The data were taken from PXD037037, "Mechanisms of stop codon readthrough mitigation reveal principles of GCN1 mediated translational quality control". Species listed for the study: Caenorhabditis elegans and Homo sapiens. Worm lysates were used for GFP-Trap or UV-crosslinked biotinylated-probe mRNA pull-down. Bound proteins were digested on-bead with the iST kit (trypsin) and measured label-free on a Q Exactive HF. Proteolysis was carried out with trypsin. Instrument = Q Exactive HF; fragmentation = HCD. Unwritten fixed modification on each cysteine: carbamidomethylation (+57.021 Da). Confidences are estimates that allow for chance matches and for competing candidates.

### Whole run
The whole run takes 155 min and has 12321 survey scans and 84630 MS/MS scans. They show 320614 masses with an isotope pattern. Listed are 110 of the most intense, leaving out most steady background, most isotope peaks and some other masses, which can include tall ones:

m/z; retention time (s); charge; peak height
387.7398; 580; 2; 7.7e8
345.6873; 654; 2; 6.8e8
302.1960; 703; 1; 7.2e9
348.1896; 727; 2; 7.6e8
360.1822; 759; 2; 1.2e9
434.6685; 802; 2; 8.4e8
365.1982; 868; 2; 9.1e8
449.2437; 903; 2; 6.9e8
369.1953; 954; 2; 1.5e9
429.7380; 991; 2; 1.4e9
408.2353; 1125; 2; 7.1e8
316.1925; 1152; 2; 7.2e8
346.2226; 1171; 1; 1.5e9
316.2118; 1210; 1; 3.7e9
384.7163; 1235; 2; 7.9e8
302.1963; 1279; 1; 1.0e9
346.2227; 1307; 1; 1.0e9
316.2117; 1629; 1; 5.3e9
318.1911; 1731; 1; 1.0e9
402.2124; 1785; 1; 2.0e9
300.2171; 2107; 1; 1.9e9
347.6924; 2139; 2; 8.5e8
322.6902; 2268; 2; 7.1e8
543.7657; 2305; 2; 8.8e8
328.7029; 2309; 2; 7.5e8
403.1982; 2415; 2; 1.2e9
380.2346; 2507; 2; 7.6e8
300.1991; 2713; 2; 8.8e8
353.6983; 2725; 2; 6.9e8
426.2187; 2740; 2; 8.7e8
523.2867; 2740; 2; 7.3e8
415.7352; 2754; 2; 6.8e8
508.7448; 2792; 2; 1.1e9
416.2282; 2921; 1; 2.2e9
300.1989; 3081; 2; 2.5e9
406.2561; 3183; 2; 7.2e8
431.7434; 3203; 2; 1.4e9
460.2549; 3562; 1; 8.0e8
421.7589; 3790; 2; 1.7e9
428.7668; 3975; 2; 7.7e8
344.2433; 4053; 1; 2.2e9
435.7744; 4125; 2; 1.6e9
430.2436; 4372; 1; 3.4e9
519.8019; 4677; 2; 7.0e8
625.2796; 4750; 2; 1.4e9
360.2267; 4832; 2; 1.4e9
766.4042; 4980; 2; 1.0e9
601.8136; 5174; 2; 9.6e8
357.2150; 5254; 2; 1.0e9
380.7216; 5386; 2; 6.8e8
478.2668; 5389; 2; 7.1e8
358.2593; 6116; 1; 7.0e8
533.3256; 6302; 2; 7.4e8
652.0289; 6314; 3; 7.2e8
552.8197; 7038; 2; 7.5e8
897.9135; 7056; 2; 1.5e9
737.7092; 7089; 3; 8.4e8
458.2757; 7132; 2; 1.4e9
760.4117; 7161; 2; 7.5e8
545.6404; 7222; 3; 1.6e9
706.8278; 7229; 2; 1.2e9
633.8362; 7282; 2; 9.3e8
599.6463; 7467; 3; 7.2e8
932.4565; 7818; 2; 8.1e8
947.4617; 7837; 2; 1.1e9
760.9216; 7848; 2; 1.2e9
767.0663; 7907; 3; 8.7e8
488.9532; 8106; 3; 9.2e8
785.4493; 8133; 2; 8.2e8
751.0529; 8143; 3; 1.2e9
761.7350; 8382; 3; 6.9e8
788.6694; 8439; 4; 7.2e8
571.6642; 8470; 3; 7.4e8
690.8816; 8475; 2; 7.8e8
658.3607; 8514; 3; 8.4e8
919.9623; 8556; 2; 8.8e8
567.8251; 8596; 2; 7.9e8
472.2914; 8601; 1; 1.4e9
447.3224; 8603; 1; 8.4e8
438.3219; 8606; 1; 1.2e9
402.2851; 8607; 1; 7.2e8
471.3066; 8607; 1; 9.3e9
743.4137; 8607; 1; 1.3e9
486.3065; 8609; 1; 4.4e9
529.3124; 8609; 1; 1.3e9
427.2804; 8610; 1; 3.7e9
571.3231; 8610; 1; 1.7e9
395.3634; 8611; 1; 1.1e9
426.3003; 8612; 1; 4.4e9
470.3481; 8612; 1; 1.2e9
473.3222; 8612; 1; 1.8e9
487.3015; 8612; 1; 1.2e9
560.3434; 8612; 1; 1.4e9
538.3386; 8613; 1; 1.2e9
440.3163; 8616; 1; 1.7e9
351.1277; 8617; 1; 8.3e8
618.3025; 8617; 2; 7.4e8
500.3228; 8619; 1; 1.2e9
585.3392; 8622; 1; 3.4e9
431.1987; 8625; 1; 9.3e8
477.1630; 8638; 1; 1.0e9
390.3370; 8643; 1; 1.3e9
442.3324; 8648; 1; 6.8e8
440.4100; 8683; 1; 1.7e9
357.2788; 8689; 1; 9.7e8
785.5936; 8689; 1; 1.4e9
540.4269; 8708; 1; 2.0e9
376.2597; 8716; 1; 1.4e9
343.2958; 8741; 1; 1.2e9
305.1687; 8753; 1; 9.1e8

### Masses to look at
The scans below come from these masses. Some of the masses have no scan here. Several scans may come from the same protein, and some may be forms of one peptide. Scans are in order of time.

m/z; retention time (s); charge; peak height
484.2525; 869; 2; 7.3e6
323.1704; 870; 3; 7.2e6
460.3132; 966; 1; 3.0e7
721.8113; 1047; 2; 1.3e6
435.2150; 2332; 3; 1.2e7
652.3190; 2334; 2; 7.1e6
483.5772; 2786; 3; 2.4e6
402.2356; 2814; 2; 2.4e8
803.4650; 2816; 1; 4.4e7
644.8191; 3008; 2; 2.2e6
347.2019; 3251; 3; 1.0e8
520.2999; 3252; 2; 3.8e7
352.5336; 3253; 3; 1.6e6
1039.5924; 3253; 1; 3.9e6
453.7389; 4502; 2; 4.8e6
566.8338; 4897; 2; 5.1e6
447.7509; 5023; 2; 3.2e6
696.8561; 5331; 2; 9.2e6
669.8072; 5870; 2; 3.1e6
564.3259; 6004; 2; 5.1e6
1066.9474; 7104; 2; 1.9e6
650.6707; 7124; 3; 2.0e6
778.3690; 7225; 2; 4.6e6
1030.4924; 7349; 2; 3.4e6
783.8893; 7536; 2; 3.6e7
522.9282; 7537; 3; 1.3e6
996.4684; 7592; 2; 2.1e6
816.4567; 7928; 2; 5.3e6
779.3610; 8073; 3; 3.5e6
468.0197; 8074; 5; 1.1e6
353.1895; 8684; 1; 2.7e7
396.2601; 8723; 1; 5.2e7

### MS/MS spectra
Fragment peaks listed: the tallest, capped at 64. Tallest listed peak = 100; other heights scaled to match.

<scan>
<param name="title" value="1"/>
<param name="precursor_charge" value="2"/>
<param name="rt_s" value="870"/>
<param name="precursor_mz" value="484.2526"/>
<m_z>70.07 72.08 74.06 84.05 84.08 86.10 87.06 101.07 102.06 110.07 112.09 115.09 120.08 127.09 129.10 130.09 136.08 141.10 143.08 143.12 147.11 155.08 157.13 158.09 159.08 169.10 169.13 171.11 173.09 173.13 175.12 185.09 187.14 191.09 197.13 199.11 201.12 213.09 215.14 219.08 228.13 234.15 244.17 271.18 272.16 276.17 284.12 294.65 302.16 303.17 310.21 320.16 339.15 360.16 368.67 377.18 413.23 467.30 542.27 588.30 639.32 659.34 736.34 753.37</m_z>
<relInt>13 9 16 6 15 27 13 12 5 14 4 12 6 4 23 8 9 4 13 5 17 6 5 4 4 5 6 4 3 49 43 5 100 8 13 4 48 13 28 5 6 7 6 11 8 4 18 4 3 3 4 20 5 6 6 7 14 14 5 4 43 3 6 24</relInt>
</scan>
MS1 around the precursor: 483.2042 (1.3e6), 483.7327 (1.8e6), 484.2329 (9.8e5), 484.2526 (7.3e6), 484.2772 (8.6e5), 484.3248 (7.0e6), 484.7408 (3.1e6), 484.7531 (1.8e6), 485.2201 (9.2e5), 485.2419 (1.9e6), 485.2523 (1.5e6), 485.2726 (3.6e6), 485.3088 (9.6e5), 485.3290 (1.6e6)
Fragment ions: {"y1 +R": 175.12, "y2 +T": 276.17, "y3 +H": 413.23, "y4 +E": 542.27, "y5 +P": 639.32, "y5++": 320.16, "y6 +N": 753.37, "y6++": 377.18, "b2 +TL": 215.14, "y1-NH3": 158.09, "y6-NH3": 736.34, "y6-NH3++": 368.67, "b2-H2O": 197.13, "a1": 74.06, "a2": 187.14, "internal LN": 228.13, "imm(P)": 70.07, "imm(E-H2O)": 84.05, "imm(L/I)": 86.10, "imm(N)": 87.06, "imm(E)": 102.06, "imm(H)": 110.07, "imm(R-NH3)": 112.09}
Sequences that fit: {"TLNPEHTR": "very strong"}

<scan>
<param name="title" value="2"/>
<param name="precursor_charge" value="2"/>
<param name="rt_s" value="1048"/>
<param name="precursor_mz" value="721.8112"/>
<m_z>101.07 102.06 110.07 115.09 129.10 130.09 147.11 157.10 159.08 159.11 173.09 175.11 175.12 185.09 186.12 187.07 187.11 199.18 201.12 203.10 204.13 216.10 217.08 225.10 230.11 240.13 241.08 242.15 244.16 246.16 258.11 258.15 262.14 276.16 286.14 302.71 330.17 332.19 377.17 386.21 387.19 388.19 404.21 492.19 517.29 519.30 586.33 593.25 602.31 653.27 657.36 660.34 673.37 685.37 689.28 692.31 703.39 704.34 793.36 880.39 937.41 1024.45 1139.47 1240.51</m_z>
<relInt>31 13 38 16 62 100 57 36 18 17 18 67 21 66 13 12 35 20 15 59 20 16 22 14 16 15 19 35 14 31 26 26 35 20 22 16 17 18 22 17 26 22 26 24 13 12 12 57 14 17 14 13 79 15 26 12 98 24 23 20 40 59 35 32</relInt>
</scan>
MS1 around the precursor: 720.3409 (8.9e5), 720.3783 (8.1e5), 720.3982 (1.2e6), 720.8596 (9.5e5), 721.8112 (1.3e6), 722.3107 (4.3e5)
Fragment ions: {"y1 +K": 147.11, "y2 +D": 262.14, "y3 +D": 377.17, "y4 +D": 492.19, "y5 +T": 593.25, "y6 +V": 692.31, "y7 +T": 793.36, "y8 +S": 880.39, "y9 +G": 937.41, "y10 +S": 1024.45, "y11 +D": 1139.47, "y12 +T": 1240.51, "b2 +TT": 203.10, "y1-H2O": 129.10, "y1-NH3": 130.09, "b2-H2O": 185.09, "b3-H2O": 286.14, "a2": 175.11, "a3": 276.16, "internal TV": 201.12, "internal TD": 217.08}
Sequences that fit: {"TTTDSGSTVTDDDK": "very strong"}

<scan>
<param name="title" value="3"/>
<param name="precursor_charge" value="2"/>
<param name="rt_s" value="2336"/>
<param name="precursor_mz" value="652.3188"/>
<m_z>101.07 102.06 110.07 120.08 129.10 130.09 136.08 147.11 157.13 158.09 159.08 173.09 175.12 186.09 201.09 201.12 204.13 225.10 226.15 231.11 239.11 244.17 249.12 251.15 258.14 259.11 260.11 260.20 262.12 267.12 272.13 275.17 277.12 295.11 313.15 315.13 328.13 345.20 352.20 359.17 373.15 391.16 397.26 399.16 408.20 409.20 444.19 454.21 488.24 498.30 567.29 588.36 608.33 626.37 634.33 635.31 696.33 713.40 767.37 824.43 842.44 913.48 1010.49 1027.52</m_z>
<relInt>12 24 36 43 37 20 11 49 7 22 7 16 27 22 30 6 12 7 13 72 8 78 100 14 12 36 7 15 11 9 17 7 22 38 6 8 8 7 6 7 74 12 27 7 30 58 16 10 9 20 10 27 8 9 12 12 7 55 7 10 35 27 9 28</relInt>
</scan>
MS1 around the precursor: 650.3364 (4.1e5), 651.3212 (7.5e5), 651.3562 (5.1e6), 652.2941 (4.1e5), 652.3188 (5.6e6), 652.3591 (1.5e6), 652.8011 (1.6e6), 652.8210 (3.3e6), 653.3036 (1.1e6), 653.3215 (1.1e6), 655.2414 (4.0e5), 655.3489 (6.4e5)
Fragment ions: {"y1 +K": 147.11, "y2 +L": 260.20, "y3 +H": 397.26, "y4 +T": 498.30, "y6 +SQ": 713.40, "y7 +E": 842.44, "y8 +A": 913.48, "y9 +N": 1027.52, "b2 +EF": 277.12, "b3 +N": 391.16, "y1-H2O": 129.10, "y1-NH3": 130.09, "y7-H2O": 824.43, "y9-NH3": 1010.49, "b2-H2O": 259.11, "b3-H2O": 373.15, "b4-H2O": 444.19, "a1": 102.06, "a2": 249.12, "internal NA-CO": 158.09, "internal AE-CO": 173.09, "internal NA": 186.09, "internal AE": 201.09, "internal TH": 239.11, "internal HL": 251.15, "internal FN": 262.12, "internal NAE": 315.13, "internal THL": 352.20, "internal SQTH": 454.21, "imm(Q)": 101.07, "imm(H)": 110.07, "imm(F)": 120.08}
Sequences that fit: {"EFNAESQTHLK": "very strong"}

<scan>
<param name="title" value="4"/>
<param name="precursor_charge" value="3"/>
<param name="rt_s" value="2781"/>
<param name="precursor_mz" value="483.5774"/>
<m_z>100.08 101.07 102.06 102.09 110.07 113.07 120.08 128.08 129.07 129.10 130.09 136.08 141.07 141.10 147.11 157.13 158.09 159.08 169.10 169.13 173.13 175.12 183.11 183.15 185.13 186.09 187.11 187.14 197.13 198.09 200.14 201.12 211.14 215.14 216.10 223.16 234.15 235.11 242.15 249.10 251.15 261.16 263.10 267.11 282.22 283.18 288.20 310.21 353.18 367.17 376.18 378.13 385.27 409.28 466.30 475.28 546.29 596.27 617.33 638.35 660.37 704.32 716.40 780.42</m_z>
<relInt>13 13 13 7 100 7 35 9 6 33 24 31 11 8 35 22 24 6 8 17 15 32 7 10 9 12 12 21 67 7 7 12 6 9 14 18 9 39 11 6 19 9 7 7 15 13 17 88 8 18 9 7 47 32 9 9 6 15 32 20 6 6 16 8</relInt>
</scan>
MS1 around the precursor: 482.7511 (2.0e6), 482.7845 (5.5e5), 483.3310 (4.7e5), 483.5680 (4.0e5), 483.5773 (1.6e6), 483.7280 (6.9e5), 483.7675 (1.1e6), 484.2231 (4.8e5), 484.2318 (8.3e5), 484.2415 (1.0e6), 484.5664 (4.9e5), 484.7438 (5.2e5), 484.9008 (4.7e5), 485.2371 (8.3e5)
Fragment ions: {"y1 +R": 175.12, "y2 +L": 288.20, "y4 +EE": 546.29, "y5 +A": 617.33, "y6 +V": 716.40, "b2 +HL": 251.15, "b5 +SEE": 596.27, "b6++ +H": 367.17, "y1-NH3": 158.09, "a2": 223.16, "imm(E)": 102.06, "imm(H)": 110.07}
Sequences that fit: {"HLSEEHVAEELR": "very strong"}

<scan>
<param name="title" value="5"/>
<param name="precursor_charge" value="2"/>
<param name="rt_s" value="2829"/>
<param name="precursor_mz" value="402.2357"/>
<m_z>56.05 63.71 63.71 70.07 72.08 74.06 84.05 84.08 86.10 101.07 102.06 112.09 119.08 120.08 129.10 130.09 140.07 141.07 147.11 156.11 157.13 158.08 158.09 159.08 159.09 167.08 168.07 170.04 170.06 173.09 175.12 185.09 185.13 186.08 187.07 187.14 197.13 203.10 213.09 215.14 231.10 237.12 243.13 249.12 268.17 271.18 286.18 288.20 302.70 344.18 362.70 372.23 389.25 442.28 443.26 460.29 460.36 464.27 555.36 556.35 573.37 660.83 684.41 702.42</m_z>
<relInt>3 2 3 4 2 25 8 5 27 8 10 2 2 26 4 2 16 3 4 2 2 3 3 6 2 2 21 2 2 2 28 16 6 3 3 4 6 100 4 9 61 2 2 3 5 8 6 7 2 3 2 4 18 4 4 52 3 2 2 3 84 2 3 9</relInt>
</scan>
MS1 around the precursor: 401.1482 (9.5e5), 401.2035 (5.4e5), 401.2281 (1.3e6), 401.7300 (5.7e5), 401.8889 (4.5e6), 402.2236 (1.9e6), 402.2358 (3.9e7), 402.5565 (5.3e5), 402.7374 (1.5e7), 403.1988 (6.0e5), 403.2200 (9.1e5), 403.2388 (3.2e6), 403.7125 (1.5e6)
Fragment ions: {"y1 +R": 175.12, "y2 +L": 288.20, "y3 +T": 389.25, "y4 +A": 460.29, "y5 +L": 573.37, "y6 +E": 702.42, "b2 +TE": 231.10, "b3 +L": 344.18, "y1-NH3": 158.09, "y2-NH3": 271.18, "y3-NH3": 372.23, "y4-H2O": 442.28, "y4-NH3": 443.26, "y5-H2O": 555.36, "y5-NH3": 556.35, "y6-H2O": 684.41, "b2-H2O": 213.09, "a1": 74.06, "a2": 203.10, "internal LA-CO": 157.13, "internal AT": 173.09, "internal LA": 185.13, "internal TL-CO": 187.14, "internal TL-H2O": 197.13, "internal TL": 215.14, "internal EL": 243.13, "internal LAT-H2O": 268.17, "internal LAT": 286.18, "imm(E-H2O)": 84.05, "imm(L/I)": 86.10, "imm(E)": 102.06, "imm(R-NH3)": 112.09}
Sequences that fit: {"TELATLR": "strong"}

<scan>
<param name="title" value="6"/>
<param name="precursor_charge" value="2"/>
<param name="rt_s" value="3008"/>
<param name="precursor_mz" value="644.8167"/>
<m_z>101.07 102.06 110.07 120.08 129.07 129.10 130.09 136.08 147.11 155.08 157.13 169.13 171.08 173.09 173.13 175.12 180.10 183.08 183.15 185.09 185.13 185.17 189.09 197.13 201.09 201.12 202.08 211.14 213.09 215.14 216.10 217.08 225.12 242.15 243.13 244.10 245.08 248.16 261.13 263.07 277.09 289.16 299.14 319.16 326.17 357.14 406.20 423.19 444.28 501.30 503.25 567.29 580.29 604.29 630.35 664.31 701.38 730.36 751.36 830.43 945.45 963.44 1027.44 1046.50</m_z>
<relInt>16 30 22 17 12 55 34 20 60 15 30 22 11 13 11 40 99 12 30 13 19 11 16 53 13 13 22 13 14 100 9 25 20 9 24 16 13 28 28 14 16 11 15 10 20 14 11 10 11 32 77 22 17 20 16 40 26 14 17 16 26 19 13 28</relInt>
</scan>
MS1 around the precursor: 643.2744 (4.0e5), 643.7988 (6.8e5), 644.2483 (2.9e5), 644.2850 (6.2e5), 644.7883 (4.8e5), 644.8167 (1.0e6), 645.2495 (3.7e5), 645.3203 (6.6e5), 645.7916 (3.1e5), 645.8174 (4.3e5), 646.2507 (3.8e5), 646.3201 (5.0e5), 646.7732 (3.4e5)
Fragment ions: {"y1 +K": 147.11, "y2 +T": 248.16, "y4 +PV": 444.28, "y5 +G": 501.30, "y6 +E": 630.35, "y7 +A": 701.38, "y8 +E": 830.43, "y9 +D": 945.45, "y10 +T": 1046.50, "b2 +EL": 243.13, "y1-H2O": 129.10, "y1-NH3": 130.09, "b2-H2O": 225.12, "b3-H2O": 326.17, "a1": 102.06, "a2": 215.14}
Sequences that fit: {"ELTDEAEGPVTK": "very strong"}
Another precursor seems to contribute: IM[+15.9949]EM[+15.9949]FTPSGDK [z=2] - b2 261.13, y3 319.16, y4 406.20, y5 503.25, y6 604.29, y7 751.36, y9 1027.44

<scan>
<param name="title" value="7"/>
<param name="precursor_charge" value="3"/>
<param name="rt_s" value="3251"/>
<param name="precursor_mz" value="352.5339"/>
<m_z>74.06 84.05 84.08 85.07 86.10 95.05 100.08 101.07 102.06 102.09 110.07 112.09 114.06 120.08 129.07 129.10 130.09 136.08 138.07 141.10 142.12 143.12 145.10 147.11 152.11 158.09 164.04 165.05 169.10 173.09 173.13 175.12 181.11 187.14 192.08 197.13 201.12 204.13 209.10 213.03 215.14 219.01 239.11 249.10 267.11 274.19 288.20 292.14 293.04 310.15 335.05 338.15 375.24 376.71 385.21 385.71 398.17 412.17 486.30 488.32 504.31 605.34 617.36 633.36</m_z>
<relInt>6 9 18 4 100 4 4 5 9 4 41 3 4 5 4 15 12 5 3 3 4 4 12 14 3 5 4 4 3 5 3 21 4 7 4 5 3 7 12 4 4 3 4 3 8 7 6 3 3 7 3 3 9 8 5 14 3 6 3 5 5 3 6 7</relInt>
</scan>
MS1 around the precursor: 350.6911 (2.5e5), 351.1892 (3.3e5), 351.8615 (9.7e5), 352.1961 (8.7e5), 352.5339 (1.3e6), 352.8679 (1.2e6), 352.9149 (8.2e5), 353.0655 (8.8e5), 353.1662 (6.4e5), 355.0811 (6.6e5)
Fragment ions: {"y1 +R": 175.12, "y2 +L": 288.20, "y3 +S": 375.24, "y4 +L": 488.32, "y5 +E": 617.36, "y6++ +H[+15.9949]": 385.71, "b2 +LT": 215.14, "y1-NH3": 158.09, "y6-H2O++": 376.71, "b2-H2O": 197.13, "a2": 187.14, "internal TA-CO": 145.10, "internal TA": 173.09, "internal LS-CO": 173.13, "internal LS": 201.12, "imm(T)": 74.06, "imm(E-H2O)": 84.05, "imm(L/I)": 86.10, "imm(E)": 102.06, "imm(H)": 110.07, "imm(R-NH3)": 112.09}
Sequences that fit: {"LTAH[+15.9949]ELSLR": "moderate"}

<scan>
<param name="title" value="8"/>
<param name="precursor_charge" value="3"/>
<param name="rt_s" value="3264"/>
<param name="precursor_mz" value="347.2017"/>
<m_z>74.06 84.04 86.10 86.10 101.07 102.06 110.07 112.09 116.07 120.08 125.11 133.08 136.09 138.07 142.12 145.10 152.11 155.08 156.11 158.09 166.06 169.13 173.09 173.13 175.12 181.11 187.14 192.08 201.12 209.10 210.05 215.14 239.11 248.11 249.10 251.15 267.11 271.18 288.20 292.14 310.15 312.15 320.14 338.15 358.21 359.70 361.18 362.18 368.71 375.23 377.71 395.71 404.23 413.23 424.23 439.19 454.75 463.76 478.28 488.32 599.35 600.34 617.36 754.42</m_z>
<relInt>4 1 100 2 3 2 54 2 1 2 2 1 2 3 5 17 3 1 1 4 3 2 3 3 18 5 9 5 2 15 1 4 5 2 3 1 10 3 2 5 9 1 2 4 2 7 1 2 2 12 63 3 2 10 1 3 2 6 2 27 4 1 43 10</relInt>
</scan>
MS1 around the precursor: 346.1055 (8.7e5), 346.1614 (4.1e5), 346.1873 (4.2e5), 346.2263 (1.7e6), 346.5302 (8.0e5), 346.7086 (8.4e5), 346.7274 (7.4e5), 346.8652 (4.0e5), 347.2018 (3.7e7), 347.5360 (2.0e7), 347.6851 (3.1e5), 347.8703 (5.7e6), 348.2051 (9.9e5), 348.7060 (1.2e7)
Fragment ions: {"y1 +R": 175.12, "y2 +L": 288.20, "y3 +S": 375.23, "y4 +L": 488.32, "y5 +E": 617.36, "y6 +H": 754.42, "y6++": 377.71, "y7++ +A": 413.23, "y8++ +T": 463.76, "b2 +LT": 215.14, "y1-NH3": 158.09, "y2-NH3": 271.18, "y3-NH3": 358.21, "y5-H2O": 599.35, "y6-H2O++": 368.71, "y7-H2O++": 404.23, "y8-H2O++": 454.75, "a2": 187.14, "internal TA-CO": 145.10, "internal TA-H2O": 155.08, "internal TA": 173.09, "internal LS-CO": 173.13, "internal AH-CO": 181.11, "internal LS": 201.12, "internal AH": 209.10, "internal HE-CO": 239.11, "internal HE-H2O": 249.10, "internal HE": 267.11, "internal TAH-H2O": 292.14, "internal TAH": 310.15, "internal AHE-H2O": 320.14, "internal AHE": 338.15, "internal TAHE": 439.19, "imm(T)": 74.06, "imm(E-H2O)": 84.04, "imm(L/I)": 86.10, "imm(E)": 102.06, "imm(H)": 110.07, "imm(R-NH3)": 112.09}
Sequences that fit: {"LTAHELSLR": "very strong"}

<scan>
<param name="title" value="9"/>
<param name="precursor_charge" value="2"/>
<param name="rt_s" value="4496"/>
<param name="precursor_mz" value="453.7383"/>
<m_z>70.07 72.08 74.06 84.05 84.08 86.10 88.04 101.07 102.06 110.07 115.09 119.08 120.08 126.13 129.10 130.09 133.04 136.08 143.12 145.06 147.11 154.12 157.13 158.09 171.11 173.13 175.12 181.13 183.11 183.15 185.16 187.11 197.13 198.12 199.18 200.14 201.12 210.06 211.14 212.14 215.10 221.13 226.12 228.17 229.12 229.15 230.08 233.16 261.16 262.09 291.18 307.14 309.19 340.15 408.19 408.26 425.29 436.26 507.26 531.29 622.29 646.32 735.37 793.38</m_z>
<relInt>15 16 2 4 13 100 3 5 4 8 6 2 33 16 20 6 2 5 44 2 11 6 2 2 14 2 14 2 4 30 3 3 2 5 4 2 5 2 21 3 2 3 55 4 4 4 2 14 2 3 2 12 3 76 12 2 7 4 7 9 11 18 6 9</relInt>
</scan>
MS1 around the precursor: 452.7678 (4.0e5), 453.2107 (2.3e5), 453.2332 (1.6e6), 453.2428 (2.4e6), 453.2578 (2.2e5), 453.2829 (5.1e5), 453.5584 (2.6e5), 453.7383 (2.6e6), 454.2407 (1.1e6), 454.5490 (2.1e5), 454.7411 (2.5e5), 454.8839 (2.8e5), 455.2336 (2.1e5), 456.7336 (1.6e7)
Fragment ions: {"y1 +R": 175.12, "y4 +NLE": 531.29, "y5 +D": 646.32, "y6 +F": 793.38, "b2 +LF": 261.16, "y1-NH3": 158.09, "a2": 233.16, "imm(E-H2O)": 84.05, "imm(L/I)": 86.10, "imm(D)": 88.04, "imm(E)": 102.06, "imm(F)": 120.08}
Sequences that fit: {"LFDNLER": "moderate"}

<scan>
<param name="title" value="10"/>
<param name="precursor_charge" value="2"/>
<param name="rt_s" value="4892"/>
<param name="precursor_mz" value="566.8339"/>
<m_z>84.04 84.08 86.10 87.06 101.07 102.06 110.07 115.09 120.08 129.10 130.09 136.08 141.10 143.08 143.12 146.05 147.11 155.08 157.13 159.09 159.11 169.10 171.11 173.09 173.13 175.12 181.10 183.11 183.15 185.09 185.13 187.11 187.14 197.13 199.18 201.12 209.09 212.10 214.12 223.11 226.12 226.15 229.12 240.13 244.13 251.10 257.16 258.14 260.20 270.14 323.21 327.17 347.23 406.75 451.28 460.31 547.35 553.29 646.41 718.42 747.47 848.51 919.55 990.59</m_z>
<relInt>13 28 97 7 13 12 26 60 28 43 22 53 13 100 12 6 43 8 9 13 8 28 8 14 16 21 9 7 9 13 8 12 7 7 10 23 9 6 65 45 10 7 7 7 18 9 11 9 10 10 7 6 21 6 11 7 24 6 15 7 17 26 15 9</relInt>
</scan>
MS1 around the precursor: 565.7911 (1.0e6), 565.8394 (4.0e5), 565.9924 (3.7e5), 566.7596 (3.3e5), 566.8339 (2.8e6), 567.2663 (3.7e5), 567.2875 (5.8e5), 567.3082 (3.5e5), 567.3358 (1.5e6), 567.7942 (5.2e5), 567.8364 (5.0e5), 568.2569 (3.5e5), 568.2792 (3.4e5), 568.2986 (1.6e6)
Fragment ions: {"y1 +K": 147.11, "y2 +L": 260.20, "y3 +S": 347.23, "y4 +I": 460.31, "y5 +S": 547.35, "y6 +V": 646.41, "y7 +T": 747.47, "y8 +T": 848.51, "y9 +A": 919.55, "y10 +A": 990.59, "b2 +AA": 143.08, "b3 +A": 214.12, "y1-H2O": 129.10, "y1-NH3": 130.09, "y9-H2O++": 451.28, "a2": 115.09, "internal AT-H2O": 155.08, "internal VS-CO": 159.11, "internal VS-H2O": 169.10, "internal AT": 173.09, "internal TV-CO": 173.13, "internal TV-H2O": 183.11, "internal VS": 187.11, "internal TV": 201.12, "internal AAT-H2O": 226.12, "internal AAT": 244.13, "imm(K-NH3)": 84.08, "imm(L/I)": 86.10}
Sequences that fit: {"AAAATTVSISLK": "very strong"}

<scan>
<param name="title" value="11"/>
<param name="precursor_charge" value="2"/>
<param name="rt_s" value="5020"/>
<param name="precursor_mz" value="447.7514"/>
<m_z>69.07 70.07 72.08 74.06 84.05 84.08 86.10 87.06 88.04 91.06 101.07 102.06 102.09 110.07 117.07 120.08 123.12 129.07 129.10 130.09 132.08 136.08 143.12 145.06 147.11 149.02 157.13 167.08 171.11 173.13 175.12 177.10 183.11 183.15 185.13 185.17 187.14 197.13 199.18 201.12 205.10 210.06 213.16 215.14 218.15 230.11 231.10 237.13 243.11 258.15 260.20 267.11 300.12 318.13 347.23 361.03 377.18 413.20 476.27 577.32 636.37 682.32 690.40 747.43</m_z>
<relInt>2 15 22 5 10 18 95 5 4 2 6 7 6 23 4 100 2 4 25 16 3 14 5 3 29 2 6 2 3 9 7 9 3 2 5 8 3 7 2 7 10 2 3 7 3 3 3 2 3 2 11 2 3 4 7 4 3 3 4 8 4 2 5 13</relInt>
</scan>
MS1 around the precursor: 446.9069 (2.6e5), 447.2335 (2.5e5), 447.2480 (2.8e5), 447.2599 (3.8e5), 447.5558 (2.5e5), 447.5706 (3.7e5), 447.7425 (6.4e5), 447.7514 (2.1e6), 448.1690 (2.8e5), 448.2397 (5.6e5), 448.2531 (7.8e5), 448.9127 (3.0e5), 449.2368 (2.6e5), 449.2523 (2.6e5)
Fragment ions: {"y1 +K": 147.11, "y2 +L": 260.20, "y3 +S": 347.23, "y4 +E": 476.27, "y5 +T": 577.32, "y6 +L": 690.40, "y7 +G": 747.43, "b2 +FG": 205.10, "y1-H2O": 129.10, "y1-NH3": 130.09, "a2": 177.10, "internal GL-CO": 143.12, "internal GL": 171.11, "internal SL-CO": 173.13, "internal SL-H2O": 183.11, "internal LT-CO": 187.14, "internal LT-H2O": 197.13, "internal SL": 201.12, "internal LT": 215.14, "internal TE": 231.10, "internal TES-H2O": 300.12, "internal TES": 318.13, "imm(T)": 74.06, "imm(E-H2O)": 84.05, "imm(K-NH3)": 84.08, "imm(L/I)": 86.10, "imm(E)": 102.06, "imm(F)": 120.08}
Sequences that fit: {"FGLTESLK": "very strong"}

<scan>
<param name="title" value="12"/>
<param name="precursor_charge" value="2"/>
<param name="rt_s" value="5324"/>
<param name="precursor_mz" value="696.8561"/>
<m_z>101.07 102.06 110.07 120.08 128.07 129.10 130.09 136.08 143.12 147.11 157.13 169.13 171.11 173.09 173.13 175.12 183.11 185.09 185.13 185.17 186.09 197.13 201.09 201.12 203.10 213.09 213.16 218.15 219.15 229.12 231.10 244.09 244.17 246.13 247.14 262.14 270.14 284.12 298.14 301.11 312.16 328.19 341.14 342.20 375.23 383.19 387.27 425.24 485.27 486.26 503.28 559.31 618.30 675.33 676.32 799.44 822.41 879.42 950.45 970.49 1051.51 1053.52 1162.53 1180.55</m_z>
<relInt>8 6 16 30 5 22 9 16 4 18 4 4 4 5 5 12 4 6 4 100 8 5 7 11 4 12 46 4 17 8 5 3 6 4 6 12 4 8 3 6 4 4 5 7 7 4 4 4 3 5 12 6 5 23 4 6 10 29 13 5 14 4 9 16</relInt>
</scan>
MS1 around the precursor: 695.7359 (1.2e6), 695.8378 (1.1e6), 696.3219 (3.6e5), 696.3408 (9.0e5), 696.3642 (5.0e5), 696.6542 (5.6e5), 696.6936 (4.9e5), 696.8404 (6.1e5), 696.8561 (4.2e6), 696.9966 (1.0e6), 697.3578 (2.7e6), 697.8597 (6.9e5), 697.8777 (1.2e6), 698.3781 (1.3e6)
Fragment ions: {"y1 +K": 147.11, "y2 +D": 262.14, "y3 +L": 375.23, "y4 +Q": 503.28, "y6 +GD": 675.33, "y7 +F": 822.41, "y8 +G": 879.42, "y9 +A": 950.45, "y10 +T": 1051.51, "y11 +E": 1180.55, "b2 +LV": 213.16, "b3 +E": 342.20, "y1-H2O": 129.10, "y1-NH3": 130.09, "y4-H2O": 485.27, "y4-NH3": 486.26, "y11-H2O": 1162.53, "b4-H2O": 425.24, "a2": 185.17, "internal TA": 173.09, "internal VE-CO": 201.12, "internal ET-CO": 203.10, "internal ET-H2O": 213.09, "internal VE": 229.12, "internal ET": 231.10, "internal DQ": 244.09, "internal GDQ": 301.11, "imm(Q)": 101.07, "imm(E)": 102.06, "imm(F)": 120.08}
Sequences that fit: {"LVETAGFGDQLDK": "very strong"}

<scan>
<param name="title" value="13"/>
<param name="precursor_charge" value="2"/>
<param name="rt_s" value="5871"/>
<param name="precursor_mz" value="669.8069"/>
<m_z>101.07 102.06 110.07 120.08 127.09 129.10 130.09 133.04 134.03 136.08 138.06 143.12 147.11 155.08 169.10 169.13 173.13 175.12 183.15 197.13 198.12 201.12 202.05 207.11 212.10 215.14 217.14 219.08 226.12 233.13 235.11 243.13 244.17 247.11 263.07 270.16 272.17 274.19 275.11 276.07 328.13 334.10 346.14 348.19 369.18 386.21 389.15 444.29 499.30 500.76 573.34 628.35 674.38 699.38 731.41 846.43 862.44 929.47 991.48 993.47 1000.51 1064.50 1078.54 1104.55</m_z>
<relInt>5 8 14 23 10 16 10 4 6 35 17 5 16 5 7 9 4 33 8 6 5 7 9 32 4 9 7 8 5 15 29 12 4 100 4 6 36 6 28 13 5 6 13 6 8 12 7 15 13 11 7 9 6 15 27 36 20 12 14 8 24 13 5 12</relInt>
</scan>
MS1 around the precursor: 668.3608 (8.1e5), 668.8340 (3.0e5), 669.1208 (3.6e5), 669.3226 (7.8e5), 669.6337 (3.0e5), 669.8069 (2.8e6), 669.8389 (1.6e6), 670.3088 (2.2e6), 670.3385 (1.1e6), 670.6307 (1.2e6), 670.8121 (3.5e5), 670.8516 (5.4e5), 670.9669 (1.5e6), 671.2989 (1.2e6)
Fragment ions: none
Sequences that fit: unknown
Seems to contain ions of: AYLEYAELPNR [z=2] - y1 175.12, b2 235.11, b3 348.19, y3 386.21, y4 499.30, y6 699.38, y7 862.44, y8 991.48

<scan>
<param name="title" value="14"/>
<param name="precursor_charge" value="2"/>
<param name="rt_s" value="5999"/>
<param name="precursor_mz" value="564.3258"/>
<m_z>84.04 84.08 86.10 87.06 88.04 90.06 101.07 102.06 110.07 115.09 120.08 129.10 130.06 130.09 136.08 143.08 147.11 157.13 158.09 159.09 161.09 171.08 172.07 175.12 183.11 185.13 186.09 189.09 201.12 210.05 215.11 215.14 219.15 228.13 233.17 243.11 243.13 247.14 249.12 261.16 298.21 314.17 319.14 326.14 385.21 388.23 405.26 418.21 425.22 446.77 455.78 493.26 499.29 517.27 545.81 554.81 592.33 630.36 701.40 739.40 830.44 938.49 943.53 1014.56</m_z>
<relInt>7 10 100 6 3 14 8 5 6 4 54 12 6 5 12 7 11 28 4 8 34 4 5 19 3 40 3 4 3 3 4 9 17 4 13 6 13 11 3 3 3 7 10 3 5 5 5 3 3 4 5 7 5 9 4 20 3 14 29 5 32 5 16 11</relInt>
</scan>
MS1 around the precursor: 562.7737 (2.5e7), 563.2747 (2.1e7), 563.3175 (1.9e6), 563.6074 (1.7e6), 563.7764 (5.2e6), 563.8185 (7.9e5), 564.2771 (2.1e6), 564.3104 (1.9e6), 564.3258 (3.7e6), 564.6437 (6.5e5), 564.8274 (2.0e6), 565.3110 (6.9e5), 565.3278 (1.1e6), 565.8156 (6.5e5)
Fragment ions: {"y1 +R": 175.12, "y3 +NV": 388.23, "y4 +E": 517.27, "y5 +I": 630.36, "y6 +A": 701.40, "y7 +E": 830.44, "y8 +I": 943.53, "y9 +A": 1014.56, "b2 +IA": 185.13, "b3 +I": 298.21, "y1-NH3": 158.09, "a2": 157.13, "internal IE-CO": 215.14, "internal IE": 243.13, "internal AIE": 314.17, "internal AIEA": 385.21, "imm(E-H2O)": 84.04, "imm(L/I)": 86.10, "imm(N)": 87.06, "imm(E)": 102.06}
Sequences that fit: {"IAIEAIENVR": "very strong"}

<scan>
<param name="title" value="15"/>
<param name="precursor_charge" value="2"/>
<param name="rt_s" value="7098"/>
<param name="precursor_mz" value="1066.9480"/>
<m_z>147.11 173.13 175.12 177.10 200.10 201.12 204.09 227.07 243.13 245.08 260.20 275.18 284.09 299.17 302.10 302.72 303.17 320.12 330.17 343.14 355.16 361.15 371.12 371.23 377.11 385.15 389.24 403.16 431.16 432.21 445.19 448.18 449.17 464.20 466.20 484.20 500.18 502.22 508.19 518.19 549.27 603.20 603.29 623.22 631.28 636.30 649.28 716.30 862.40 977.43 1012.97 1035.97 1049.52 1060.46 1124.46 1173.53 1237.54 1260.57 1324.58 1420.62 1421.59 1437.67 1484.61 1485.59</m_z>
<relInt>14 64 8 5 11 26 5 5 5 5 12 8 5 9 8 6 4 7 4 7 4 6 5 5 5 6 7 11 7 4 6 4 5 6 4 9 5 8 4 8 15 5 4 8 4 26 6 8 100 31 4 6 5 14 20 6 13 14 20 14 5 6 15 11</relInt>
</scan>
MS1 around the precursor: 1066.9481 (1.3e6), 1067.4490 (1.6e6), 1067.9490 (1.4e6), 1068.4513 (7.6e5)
Fragment ions: {"y1 +K": 147.11, "y2 +L": 260.20, "y3 +E": 389.24, "y4 +C": 549.27, "y5 +S": 636.30, "y7 +PE": 862.40, "y8 +D": 977.43, "y9 +M[+15.9949]": 1124.46, "y10 +L": 1237.54, "y11 +S": 1324.58, "y12 +C": 1484.61, "b2 +SI": 201.12, "b3 +E": 330.17, "b4 +D": 445.19, "b6 +GF": 649.28, "y3-H2O": 371.23, "y9-CH4SO": 1060.46, "y11-CH4SO": 1260.57, "b5-H2O": 484.20, "b6-H2O": 631.28, "a2": 173.13, "internal ED-H2O": 227.07, "internal IE": 243.13, "internal ED": 245.08, "internal EDG-H2O": 284.09, "internal EDG": 302.10, "internal DGF": 320.12, "internal CSL-H2O": 343.14, "internal CSL": 361.15, "internal ESC": 377.11, "internal CEL": 403.16, "internal EDGF": 449.17, "internal CSLM[+15.9949]": 508.19, "internal PESCEL": 716.30}
Sequences that fit: {"SIEDGFCSLM[+15.9949]DPESCELK": "very strong"}

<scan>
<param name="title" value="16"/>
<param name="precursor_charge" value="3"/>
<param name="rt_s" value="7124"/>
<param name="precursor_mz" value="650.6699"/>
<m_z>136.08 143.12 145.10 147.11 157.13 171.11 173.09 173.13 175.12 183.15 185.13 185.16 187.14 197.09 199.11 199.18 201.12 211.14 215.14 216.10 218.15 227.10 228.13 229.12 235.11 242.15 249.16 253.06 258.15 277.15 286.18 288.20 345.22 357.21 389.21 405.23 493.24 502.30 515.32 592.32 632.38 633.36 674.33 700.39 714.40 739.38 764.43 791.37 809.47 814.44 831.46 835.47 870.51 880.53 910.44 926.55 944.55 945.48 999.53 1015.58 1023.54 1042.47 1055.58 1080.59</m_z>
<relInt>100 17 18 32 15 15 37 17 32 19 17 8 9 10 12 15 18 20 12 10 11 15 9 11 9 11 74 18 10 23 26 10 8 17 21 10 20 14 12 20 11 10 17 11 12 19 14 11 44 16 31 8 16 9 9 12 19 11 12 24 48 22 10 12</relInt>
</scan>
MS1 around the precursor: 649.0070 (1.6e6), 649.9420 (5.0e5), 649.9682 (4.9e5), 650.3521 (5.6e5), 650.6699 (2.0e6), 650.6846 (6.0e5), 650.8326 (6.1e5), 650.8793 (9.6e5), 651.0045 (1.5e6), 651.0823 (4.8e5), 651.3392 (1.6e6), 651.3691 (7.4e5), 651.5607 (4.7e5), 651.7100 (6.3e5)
Fragment ions: {"y1 +K": 147.11, "y4 +CSV": 493.24, "y5 +V": 592.32, "y6 +F": 739.38, "y9 +GDM": 1042.47, "b2 +LN": 228.13, "b4++ +RL": 249.16, "b8": 809.47, "b8++": 405.23, "b11 +VGD": 1080.59, "y17-NH3++": 910.44, "internal SAG": 216.10}
Sequences that fit: {"LNRLPSAGVGDMFVCSVK": "very strong"}

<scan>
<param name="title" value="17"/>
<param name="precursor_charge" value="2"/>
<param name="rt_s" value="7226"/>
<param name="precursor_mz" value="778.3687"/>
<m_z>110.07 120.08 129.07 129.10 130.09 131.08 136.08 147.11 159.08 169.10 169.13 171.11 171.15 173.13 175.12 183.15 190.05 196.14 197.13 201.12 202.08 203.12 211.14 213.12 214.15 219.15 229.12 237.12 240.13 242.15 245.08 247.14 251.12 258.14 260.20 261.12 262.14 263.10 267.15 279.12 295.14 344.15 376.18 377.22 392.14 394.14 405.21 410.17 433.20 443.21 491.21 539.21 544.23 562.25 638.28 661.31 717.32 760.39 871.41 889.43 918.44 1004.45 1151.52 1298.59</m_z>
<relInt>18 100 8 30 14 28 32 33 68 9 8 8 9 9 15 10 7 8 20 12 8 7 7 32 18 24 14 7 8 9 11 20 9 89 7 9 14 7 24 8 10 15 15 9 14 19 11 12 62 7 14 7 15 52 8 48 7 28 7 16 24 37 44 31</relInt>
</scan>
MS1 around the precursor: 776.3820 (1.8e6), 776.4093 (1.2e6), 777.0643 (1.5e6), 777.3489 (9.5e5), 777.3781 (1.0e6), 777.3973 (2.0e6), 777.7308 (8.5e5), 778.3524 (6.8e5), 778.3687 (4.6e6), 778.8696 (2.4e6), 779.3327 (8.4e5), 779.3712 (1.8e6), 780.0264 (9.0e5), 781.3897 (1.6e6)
Fragment ions: {"y1 +K": 147.11, "y2 +D": 262.14, "y3 +N": 376.18, "y4 +G": 433.20, "y5 +E": 562.25, "y6 +V": 661.31, "y7 +V": 760.39, "y8 +E": 889.43, "y9 +D": 1004.45, "y10 +F": 1151.52, "y11 +F": 1298.59, "b2 +SA": 159.08, "b3 +V": 258.14, "b4 +F": 405.21, "y1-H2O": 129.10, "y1-NH3": 130.09, "y5-H2O": 544.23, "y8-H2O": 871.41, "b3-H2O": 240.13, "a2": 131.08, "a4": 377.22, "internal AV": 171.11, "internal EV-CO": 201.12, "internal VF-CO": 219.15, "internal EV": 229.12, "internal DE": 245.08, "internal VF": 247.14, "internal FD": 263.10, "internal FF-CO": 267.15, "internal FF": 295.14, "internal DEV": 344.15, "internal FDE": 392.14, "internal FFD": 410.17, "internal DEVV": 443.21, "internal FDEV": 491.21, "internal FFDE": 539.21, "imm(F)": 120.08}
Sequences that fit: {"SAVFFDEVVEGNDK": "very strong"}

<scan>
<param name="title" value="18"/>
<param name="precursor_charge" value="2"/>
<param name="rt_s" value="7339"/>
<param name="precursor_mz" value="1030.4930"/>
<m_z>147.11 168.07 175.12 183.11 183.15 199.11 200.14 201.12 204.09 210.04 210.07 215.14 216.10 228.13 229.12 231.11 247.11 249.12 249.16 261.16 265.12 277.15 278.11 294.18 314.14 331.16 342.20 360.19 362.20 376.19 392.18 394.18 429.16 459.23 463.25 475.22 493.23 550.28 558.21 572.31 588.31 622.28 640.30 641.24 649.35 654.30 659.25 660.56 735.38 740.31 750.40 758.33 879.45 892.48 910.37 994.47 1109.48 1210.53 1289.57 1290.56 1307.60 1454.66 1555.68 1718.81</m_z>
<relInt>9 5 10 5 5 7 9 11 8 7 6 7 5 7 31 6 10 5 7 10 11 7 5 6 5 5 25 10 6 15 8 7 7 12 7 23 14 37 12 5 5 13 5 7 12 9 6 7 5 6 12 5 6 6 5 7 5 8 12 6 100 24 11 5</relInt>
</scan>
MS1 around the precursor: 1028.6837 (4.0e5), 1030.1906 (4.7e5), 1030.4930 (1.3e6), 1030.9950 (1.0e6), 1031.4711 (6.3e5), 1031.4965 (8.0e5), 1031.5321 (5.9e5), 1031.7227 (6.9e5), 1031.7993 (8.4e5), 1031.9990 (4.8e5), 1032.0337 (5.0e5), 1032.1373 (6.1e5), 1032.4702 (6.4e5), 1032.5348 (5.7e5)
Fragment ions: {"y1 +K": 147.11, "y2 +N": 261.16, "y3 +T": 362.20, "y4 +T": 463.25, "y5 +S": 550.28, "y6 +V": 649.35, "y7 +T": 750.40, "y8 +E": 879.45, "y9 +D": 994.47, "y10 +D": 1109.48, "y11 +T": 1210.53, "y12 +P": 1307.60, "y12++": 654.30, "y13 +F": 1454.66, "y14 +T": 1555.68, "b2 +ID": 229.12, "b3 +I": 342.20, "y12-H2O": 1289.57, "y12-NH3": 1290.56, "b5-H2O": 588.31, "b6-H2O": 735.38, "a2": 201.12, "internal PT": 199.11, "internal TN": 216.10, "internal TF-H2O": 231.11, "internal YT-H2O": 247.11, "internal TF": 249.12, "internal IY-CO": 249.16, "internal YT": 265.12, "internal IY": 277.15, "internal PTD": 314.14, "internal DIY": 392.18, "internal PTDD": 429.16, "internal DIYT": 493.23, "internal PTDDE": 558.21, "internal PTDDET": 659.25}
Sequences that fit: {"IDIYTFPTDDETVSTTNK": "very strong"}

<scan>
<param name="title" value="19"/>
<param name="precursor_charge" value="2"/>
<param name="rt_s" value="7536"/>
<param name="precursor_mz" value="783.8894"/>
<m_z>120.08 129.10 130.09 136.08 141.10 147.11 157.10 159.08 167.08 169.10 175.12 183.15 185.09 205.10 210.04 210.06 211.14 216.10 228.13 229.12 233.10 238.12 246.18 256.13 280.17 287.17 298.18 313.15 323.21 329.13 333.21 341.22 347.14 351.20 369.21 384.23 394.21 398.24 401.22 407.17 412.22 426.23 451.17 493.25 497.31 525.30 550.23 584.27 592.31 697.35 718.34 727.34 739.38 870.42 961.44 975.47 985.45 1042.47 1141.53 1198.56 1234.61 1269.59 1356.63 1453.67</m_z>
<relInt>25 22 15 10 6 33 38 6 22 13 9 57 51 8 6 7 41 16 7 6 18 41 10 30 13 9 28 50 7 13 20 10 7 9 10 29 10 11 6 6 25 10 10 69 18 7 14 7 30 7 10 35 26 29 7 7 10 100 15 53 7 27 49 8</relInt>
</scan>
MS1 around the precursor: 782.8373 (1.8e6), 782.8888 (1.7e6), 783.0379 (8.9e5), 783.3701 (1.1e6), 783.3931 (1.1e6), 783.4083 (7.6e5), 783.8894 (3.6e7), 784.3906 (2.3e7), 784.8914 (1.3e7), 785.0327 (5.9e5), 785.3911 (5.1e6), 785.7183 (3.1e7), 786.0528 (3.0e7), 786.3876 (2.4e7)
Relative to scan 16, this peptide measures about 383.22 Da lighter. Recurring here: that scan's y1, y4, y5, y6 and y9. Shifted by that mass: that scan's b8 to 426.23 (b5 here).
Fragment ions: {"y1 +K": 147.11, "y2 +V": 246.18, "y3 +S": 333.21, "y4 +C": 493.25, "y5 +V": 592.31, "y6 +F": 739.38, "y7 +M": 870.42, "y8 +D": 985.45, "y9 +G": 1042.47, "y10 +V": 1141.53, "y11 +G": 1198.56, "y12 +A": 1269.59, "y13 +S": 1356.63, "y14 +P": 1453.67, "y14++": 727.34, "b2 +LP": 211.14, "b3 +S": 298.18, "b4 +A": 369.21, "b5 +G": 426.23, "b6 +V": 525.30, "b8 +GD": 697.35, "b10 +MF": 975.47, "y1-H2O": 129.10, "y1-NH3": 130.09, "y14-H2O++": 718.34, "b3-H2O": 280.17, "b4-H2O": 351.20, "a2": 183.15, "a4": 341.22, "a5": 398.24, "a6": 497.31, "internal GV": 157.10, "internal SA": 159.08, "internal PS-H2O": 167.08, "internal PS": 185.09, "internal SAG": 216.10, "internal AGV": 228.13, "internal PSA-H2O": 238.12, "internal PSA": 256.13, "internal PSAG": 313.15, "internal VCS-H2O": 329.13, "internal VCS": 347.14, "internal FVC": 407.17, "internal PSAGV": 412.22, "internal GDMF": 451.17, "imm(F)": 120.08}
Sequences that fit: {"LPSAGVGDMFVCSVK": "very strong"}

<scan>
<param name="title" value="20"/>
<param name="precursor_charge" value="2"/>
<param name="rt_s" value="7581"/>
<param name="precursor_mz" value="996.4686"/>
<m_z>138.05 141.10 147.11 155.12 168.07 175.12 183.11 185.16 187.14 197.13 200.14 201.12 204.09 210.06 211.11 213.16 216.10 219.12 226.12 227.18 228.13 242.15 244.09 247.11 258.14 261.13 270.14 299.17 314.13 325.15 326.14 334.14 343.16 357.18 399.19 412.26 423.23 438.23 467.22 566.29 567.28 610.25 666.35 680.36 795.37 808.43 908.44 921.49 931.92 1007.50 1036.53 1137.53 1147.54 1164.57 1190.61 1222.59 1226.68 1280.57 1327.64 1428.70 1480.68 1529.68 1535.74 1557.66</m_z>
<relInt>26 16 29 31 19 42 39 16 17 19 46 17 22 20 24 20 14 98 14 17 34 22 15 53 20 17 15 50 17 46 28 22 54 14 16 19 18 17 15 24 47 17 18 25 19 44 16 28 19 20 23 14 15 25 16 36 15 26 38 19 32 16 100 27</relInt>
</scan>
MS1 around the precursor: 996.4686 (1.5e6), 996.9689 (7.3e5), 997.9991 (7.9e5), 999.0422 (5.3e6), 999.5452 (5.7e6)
Fragment ions: {"y1 +K": 147.11, "y3 +FE": 423.23, "y5 +GS": 567.28, "y6 +L": 680.36, "y8 +GA": 808.43, "y9 +L": 921.49, "y10 +D": 1036.53, "y11 +Q": 1164.57, "y12 +Y": 1327.64, "y13 +T": 1428.70, "b2 +M[+15.9949]V": 247.11, "b3 +S": 334.14, "y2-H2O": 258.14, "y11-NH3": 1147.54, "b2-CH4SO": 183.11, "b3-CH4SO": 270.14, "b4-CH4SO": 399.19, "a2": 219.12, "internal LGA": 242.15, "internal GALG": 299.17, "internal QDL": 357.18}
Sequences that fit: {"M[+15.9949]VSETTYQDLGALGSFEK": "very strong"}

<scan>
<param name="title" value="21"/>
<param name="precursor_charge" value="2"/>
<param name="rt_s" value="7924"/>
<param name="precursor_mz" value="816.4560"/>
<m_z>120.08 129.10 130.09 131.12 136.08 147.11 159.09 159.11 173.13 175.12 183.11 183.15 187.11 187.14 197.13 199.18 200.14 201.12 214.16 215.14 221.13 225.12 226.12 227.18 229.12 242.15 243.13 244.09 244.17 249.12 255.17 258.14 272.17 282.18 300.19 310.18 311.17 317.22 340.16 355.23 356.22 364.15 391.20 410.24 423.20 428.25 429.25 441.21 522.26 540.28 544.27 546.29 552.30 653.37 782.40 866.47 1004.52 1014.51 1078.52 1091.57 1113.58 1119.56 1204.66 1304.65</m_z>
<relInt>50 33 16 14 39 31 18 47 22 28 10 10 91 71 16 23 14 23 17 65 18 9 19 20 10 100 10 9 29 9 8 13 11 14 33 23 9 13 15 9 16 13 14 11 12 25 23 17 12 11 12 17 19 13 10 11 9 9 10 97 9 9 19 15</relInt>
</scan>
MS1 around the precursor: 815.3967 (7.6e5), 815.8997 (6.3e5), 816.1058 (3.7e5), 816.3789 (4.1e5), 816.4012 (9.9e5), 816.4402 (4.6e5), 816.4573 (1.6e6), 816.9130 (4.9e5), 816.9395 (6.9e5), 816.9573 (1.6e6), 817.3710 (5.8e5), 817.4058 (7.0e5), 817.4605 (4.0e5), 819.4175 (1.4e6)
Fragment ions: {"y1 +K": 147.11, "y2 +Y": 310.18, "y4 +LE": 552.30, "y7 +NTV": 866.47, "y9 +PQ": 1091.57, "y9++": 546.29, "y10 +L": 1204.66, "b2 +SV": 187.11, "b3 +L": 300.19, "b4 +Q": 428.25, "y1-H2O": 129.10, "y1-NH3": 130.09, "b3-H2O": 282.18, "b4-H2O": 410.24, "a2": 159.11, "internal PQN": 340.16, "internal LQL": 355.23, "internal PQNT": 441.21, "internal PQNTV": 540.28, "internal PQNTVL": 653.37, "imm(Y)": 136.08}
Sequences that fit: {"SVLQLPQNTVLEYK": "very strong"}

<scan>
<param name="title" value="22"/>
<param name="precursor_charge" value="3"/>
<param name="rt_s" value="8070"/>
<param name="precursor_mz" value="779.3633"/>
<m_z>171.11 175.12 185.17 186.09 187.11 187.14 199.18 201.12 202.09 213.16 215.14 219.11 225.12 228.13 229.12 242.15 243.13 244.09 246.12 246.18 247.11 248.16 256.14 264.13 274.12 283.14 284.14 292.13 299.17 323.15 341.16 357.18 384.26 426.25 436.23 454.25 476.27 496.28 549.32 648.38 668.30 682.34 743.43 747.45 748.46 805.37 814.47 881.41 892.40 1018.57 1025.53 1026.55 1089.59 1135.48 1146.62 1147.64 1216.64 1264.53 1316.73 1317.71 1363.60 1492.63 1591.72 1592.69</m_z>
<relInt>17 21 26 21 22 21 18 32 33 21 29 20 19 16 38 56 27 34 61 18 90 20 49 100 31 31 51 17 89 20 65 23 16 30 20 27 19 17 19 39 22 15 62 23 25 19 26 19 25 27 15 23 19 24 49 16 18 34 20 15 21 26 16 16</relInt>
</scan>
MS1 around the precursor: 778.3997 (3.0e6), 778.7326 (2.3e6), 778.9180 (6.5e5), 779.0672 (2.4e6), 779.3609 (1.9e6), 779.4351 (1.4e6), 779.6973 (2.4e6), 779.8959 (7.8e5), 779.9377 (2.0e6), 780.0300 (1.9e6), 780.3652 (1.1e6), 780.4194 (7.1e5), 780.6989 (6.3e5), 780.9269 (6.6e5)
Fragment ions: {"y2 +VK": 246.18, "y5 +CDF": 668.30, "y6 +H": 805.37, "y7 +S": 892.40, "y9 +NE": 1135.48, "y10 +E": 1264.53, "y11 +V": 1363.60, "y12 +E": 1492.63, "y13 +V": 1591.72, "y15++ +GI": 881.41, "b2 +QY": 292.13, "y4-NH3++": 246.12, "b2-H2O": 274.12, "a2": 264.13, "internal PWG": 341.16, "internal PWGI": 454.25}
Sequences that fit: {"QYPWGIVEVENESHCDFVK": "very strong"}
Another precursor seems to contribute: IQGIGAGFAPAVLDTK [z=2] - b2 242.15, y2 248.16, b3 299.17, y4 476.27, y7 743.43, y8 814.47, y12 1146.62, y14 1316.73

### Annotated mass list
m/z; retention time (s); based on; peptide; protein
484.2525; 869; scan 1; TLNPEHTR; pgp-1
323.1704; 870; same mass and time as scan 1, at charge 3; TLNPEHTR; pgp-1
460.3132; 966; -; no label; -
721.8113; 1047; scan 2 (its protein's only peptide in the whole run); TTTDSGSTVTDDDK; cogc-2 (rests on one peptide)
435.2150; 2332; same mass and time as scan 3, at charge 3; EFNAESQTHLK; glb-1
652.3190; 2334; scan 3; EFNAESQTHLK; glb-1
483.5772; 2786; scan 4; HLSEEHVAEELR; swsn-7
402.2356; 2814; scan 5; TELATLR; rpl-35
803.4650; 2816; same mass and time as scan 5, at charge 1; TELATLR; rpl-35
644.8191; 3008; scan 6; ELTDEAEGPVTK; swsn-7
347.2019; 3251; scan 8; LTAHELSLR; rpl-35
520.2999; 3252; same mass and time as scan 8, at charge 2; LTAHELSLR; rpl-35
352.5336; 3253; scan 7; LTAH[+15.9949]ELSLR (uncertain); rpl-35, if the peptide is right
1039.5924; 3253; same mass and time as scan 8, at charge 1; LTAHELSLR; rpl-35
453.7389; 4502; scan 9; LFDNLER (uncertain); pgp-1, if the peptide is right
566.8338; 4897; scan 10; AAAATTVSISLK; srp-7
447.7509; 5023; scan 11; FGLTESLK; srp-7
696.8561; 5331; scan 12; LVETAGFGDQLDK; unc-61
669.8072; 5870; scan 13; no label; -
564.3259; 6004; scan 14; IAIEAIENVR; pgp-1
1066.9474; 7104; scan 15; SIEDGFCSLM[+15.9949]DPESCELK; iff-1
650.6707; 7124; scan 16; LNRLPSAGVGDMFVCSVK; rpl-23
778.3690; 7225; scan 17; SAVFFDEVVEGNDK; IBR domain-containing protein (Q9GUC8)
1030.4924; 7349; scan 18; IDIYTFPTDDETVSTTNK; unc-61
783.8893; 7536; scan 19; LPSAGVGDMFVCSVK; rpl-23
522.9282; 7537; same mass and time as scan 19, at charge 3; LPSAGVGDMFVCSVK; rpl-23
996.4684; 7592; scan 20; M[+15.9949]VSETTYQDLGALGSFEK; IBR domain-containing protein (Q9GUC8)
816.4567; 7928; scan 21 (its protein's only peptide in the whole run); SVLQLPQNTVLEYK; ife-4 (rests on one peptide)
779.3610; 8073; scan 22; QYPWGIVEVENESHCDFVK; unc-61
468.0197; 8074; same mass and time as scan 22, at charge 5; QYPWGIVEVENESHCDFVK; unc-61
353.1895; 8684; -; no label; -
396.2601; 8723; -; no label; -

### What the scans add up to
- Scans 1 and 14: 2 peptides of Multidrug resistance protein pgp-1 (pgp-1, P34712). These scans cover residues 937-946 and 1145-1152 of its 1321 residues. Scan 9 may belong here too.
- Scans 4 and 6: 2 peptides of SWI/SNF chromatin remodeling complex subunit swsn-7 (swsn-7, Q09441). These scans cover residues 965-976 and 1064-1075 of its 1244 residues.
- Scans 5 and 8: 2 peptides of Large ribosomal subunit protein uL29 (rpl-35, P34662). These scans cover residues 26-32 and 95-103 of its 123 residues. Scan 7 may belong here too.
- Scans 10 and 11: 2 peptides of Serpin domain-containing protein (srp-7, A9Z1L1). These scans cover residues 240-247 and 327-338 of its 373 residues.
- Scans 12, 18 and 22: 3 peptides of Septin-type G domain-containing protein (unc-61, Q8I4C9). These scans cover residues 225-237, 336-353 and 382-400 of its 530 residues.
- Scans 16 and 19: 2 peptides of Large ribosomal subunit protein uL14 (rpl-23, P48158). These scans cover residues 49-66 of its 140 residues.
- Scans 17 and 20: 2 peptides of IBR domain-containing protein (CELE_F14F9.4, Q9GUC8). These scans cover residues 618-635 and 641-654 of its 918 residues.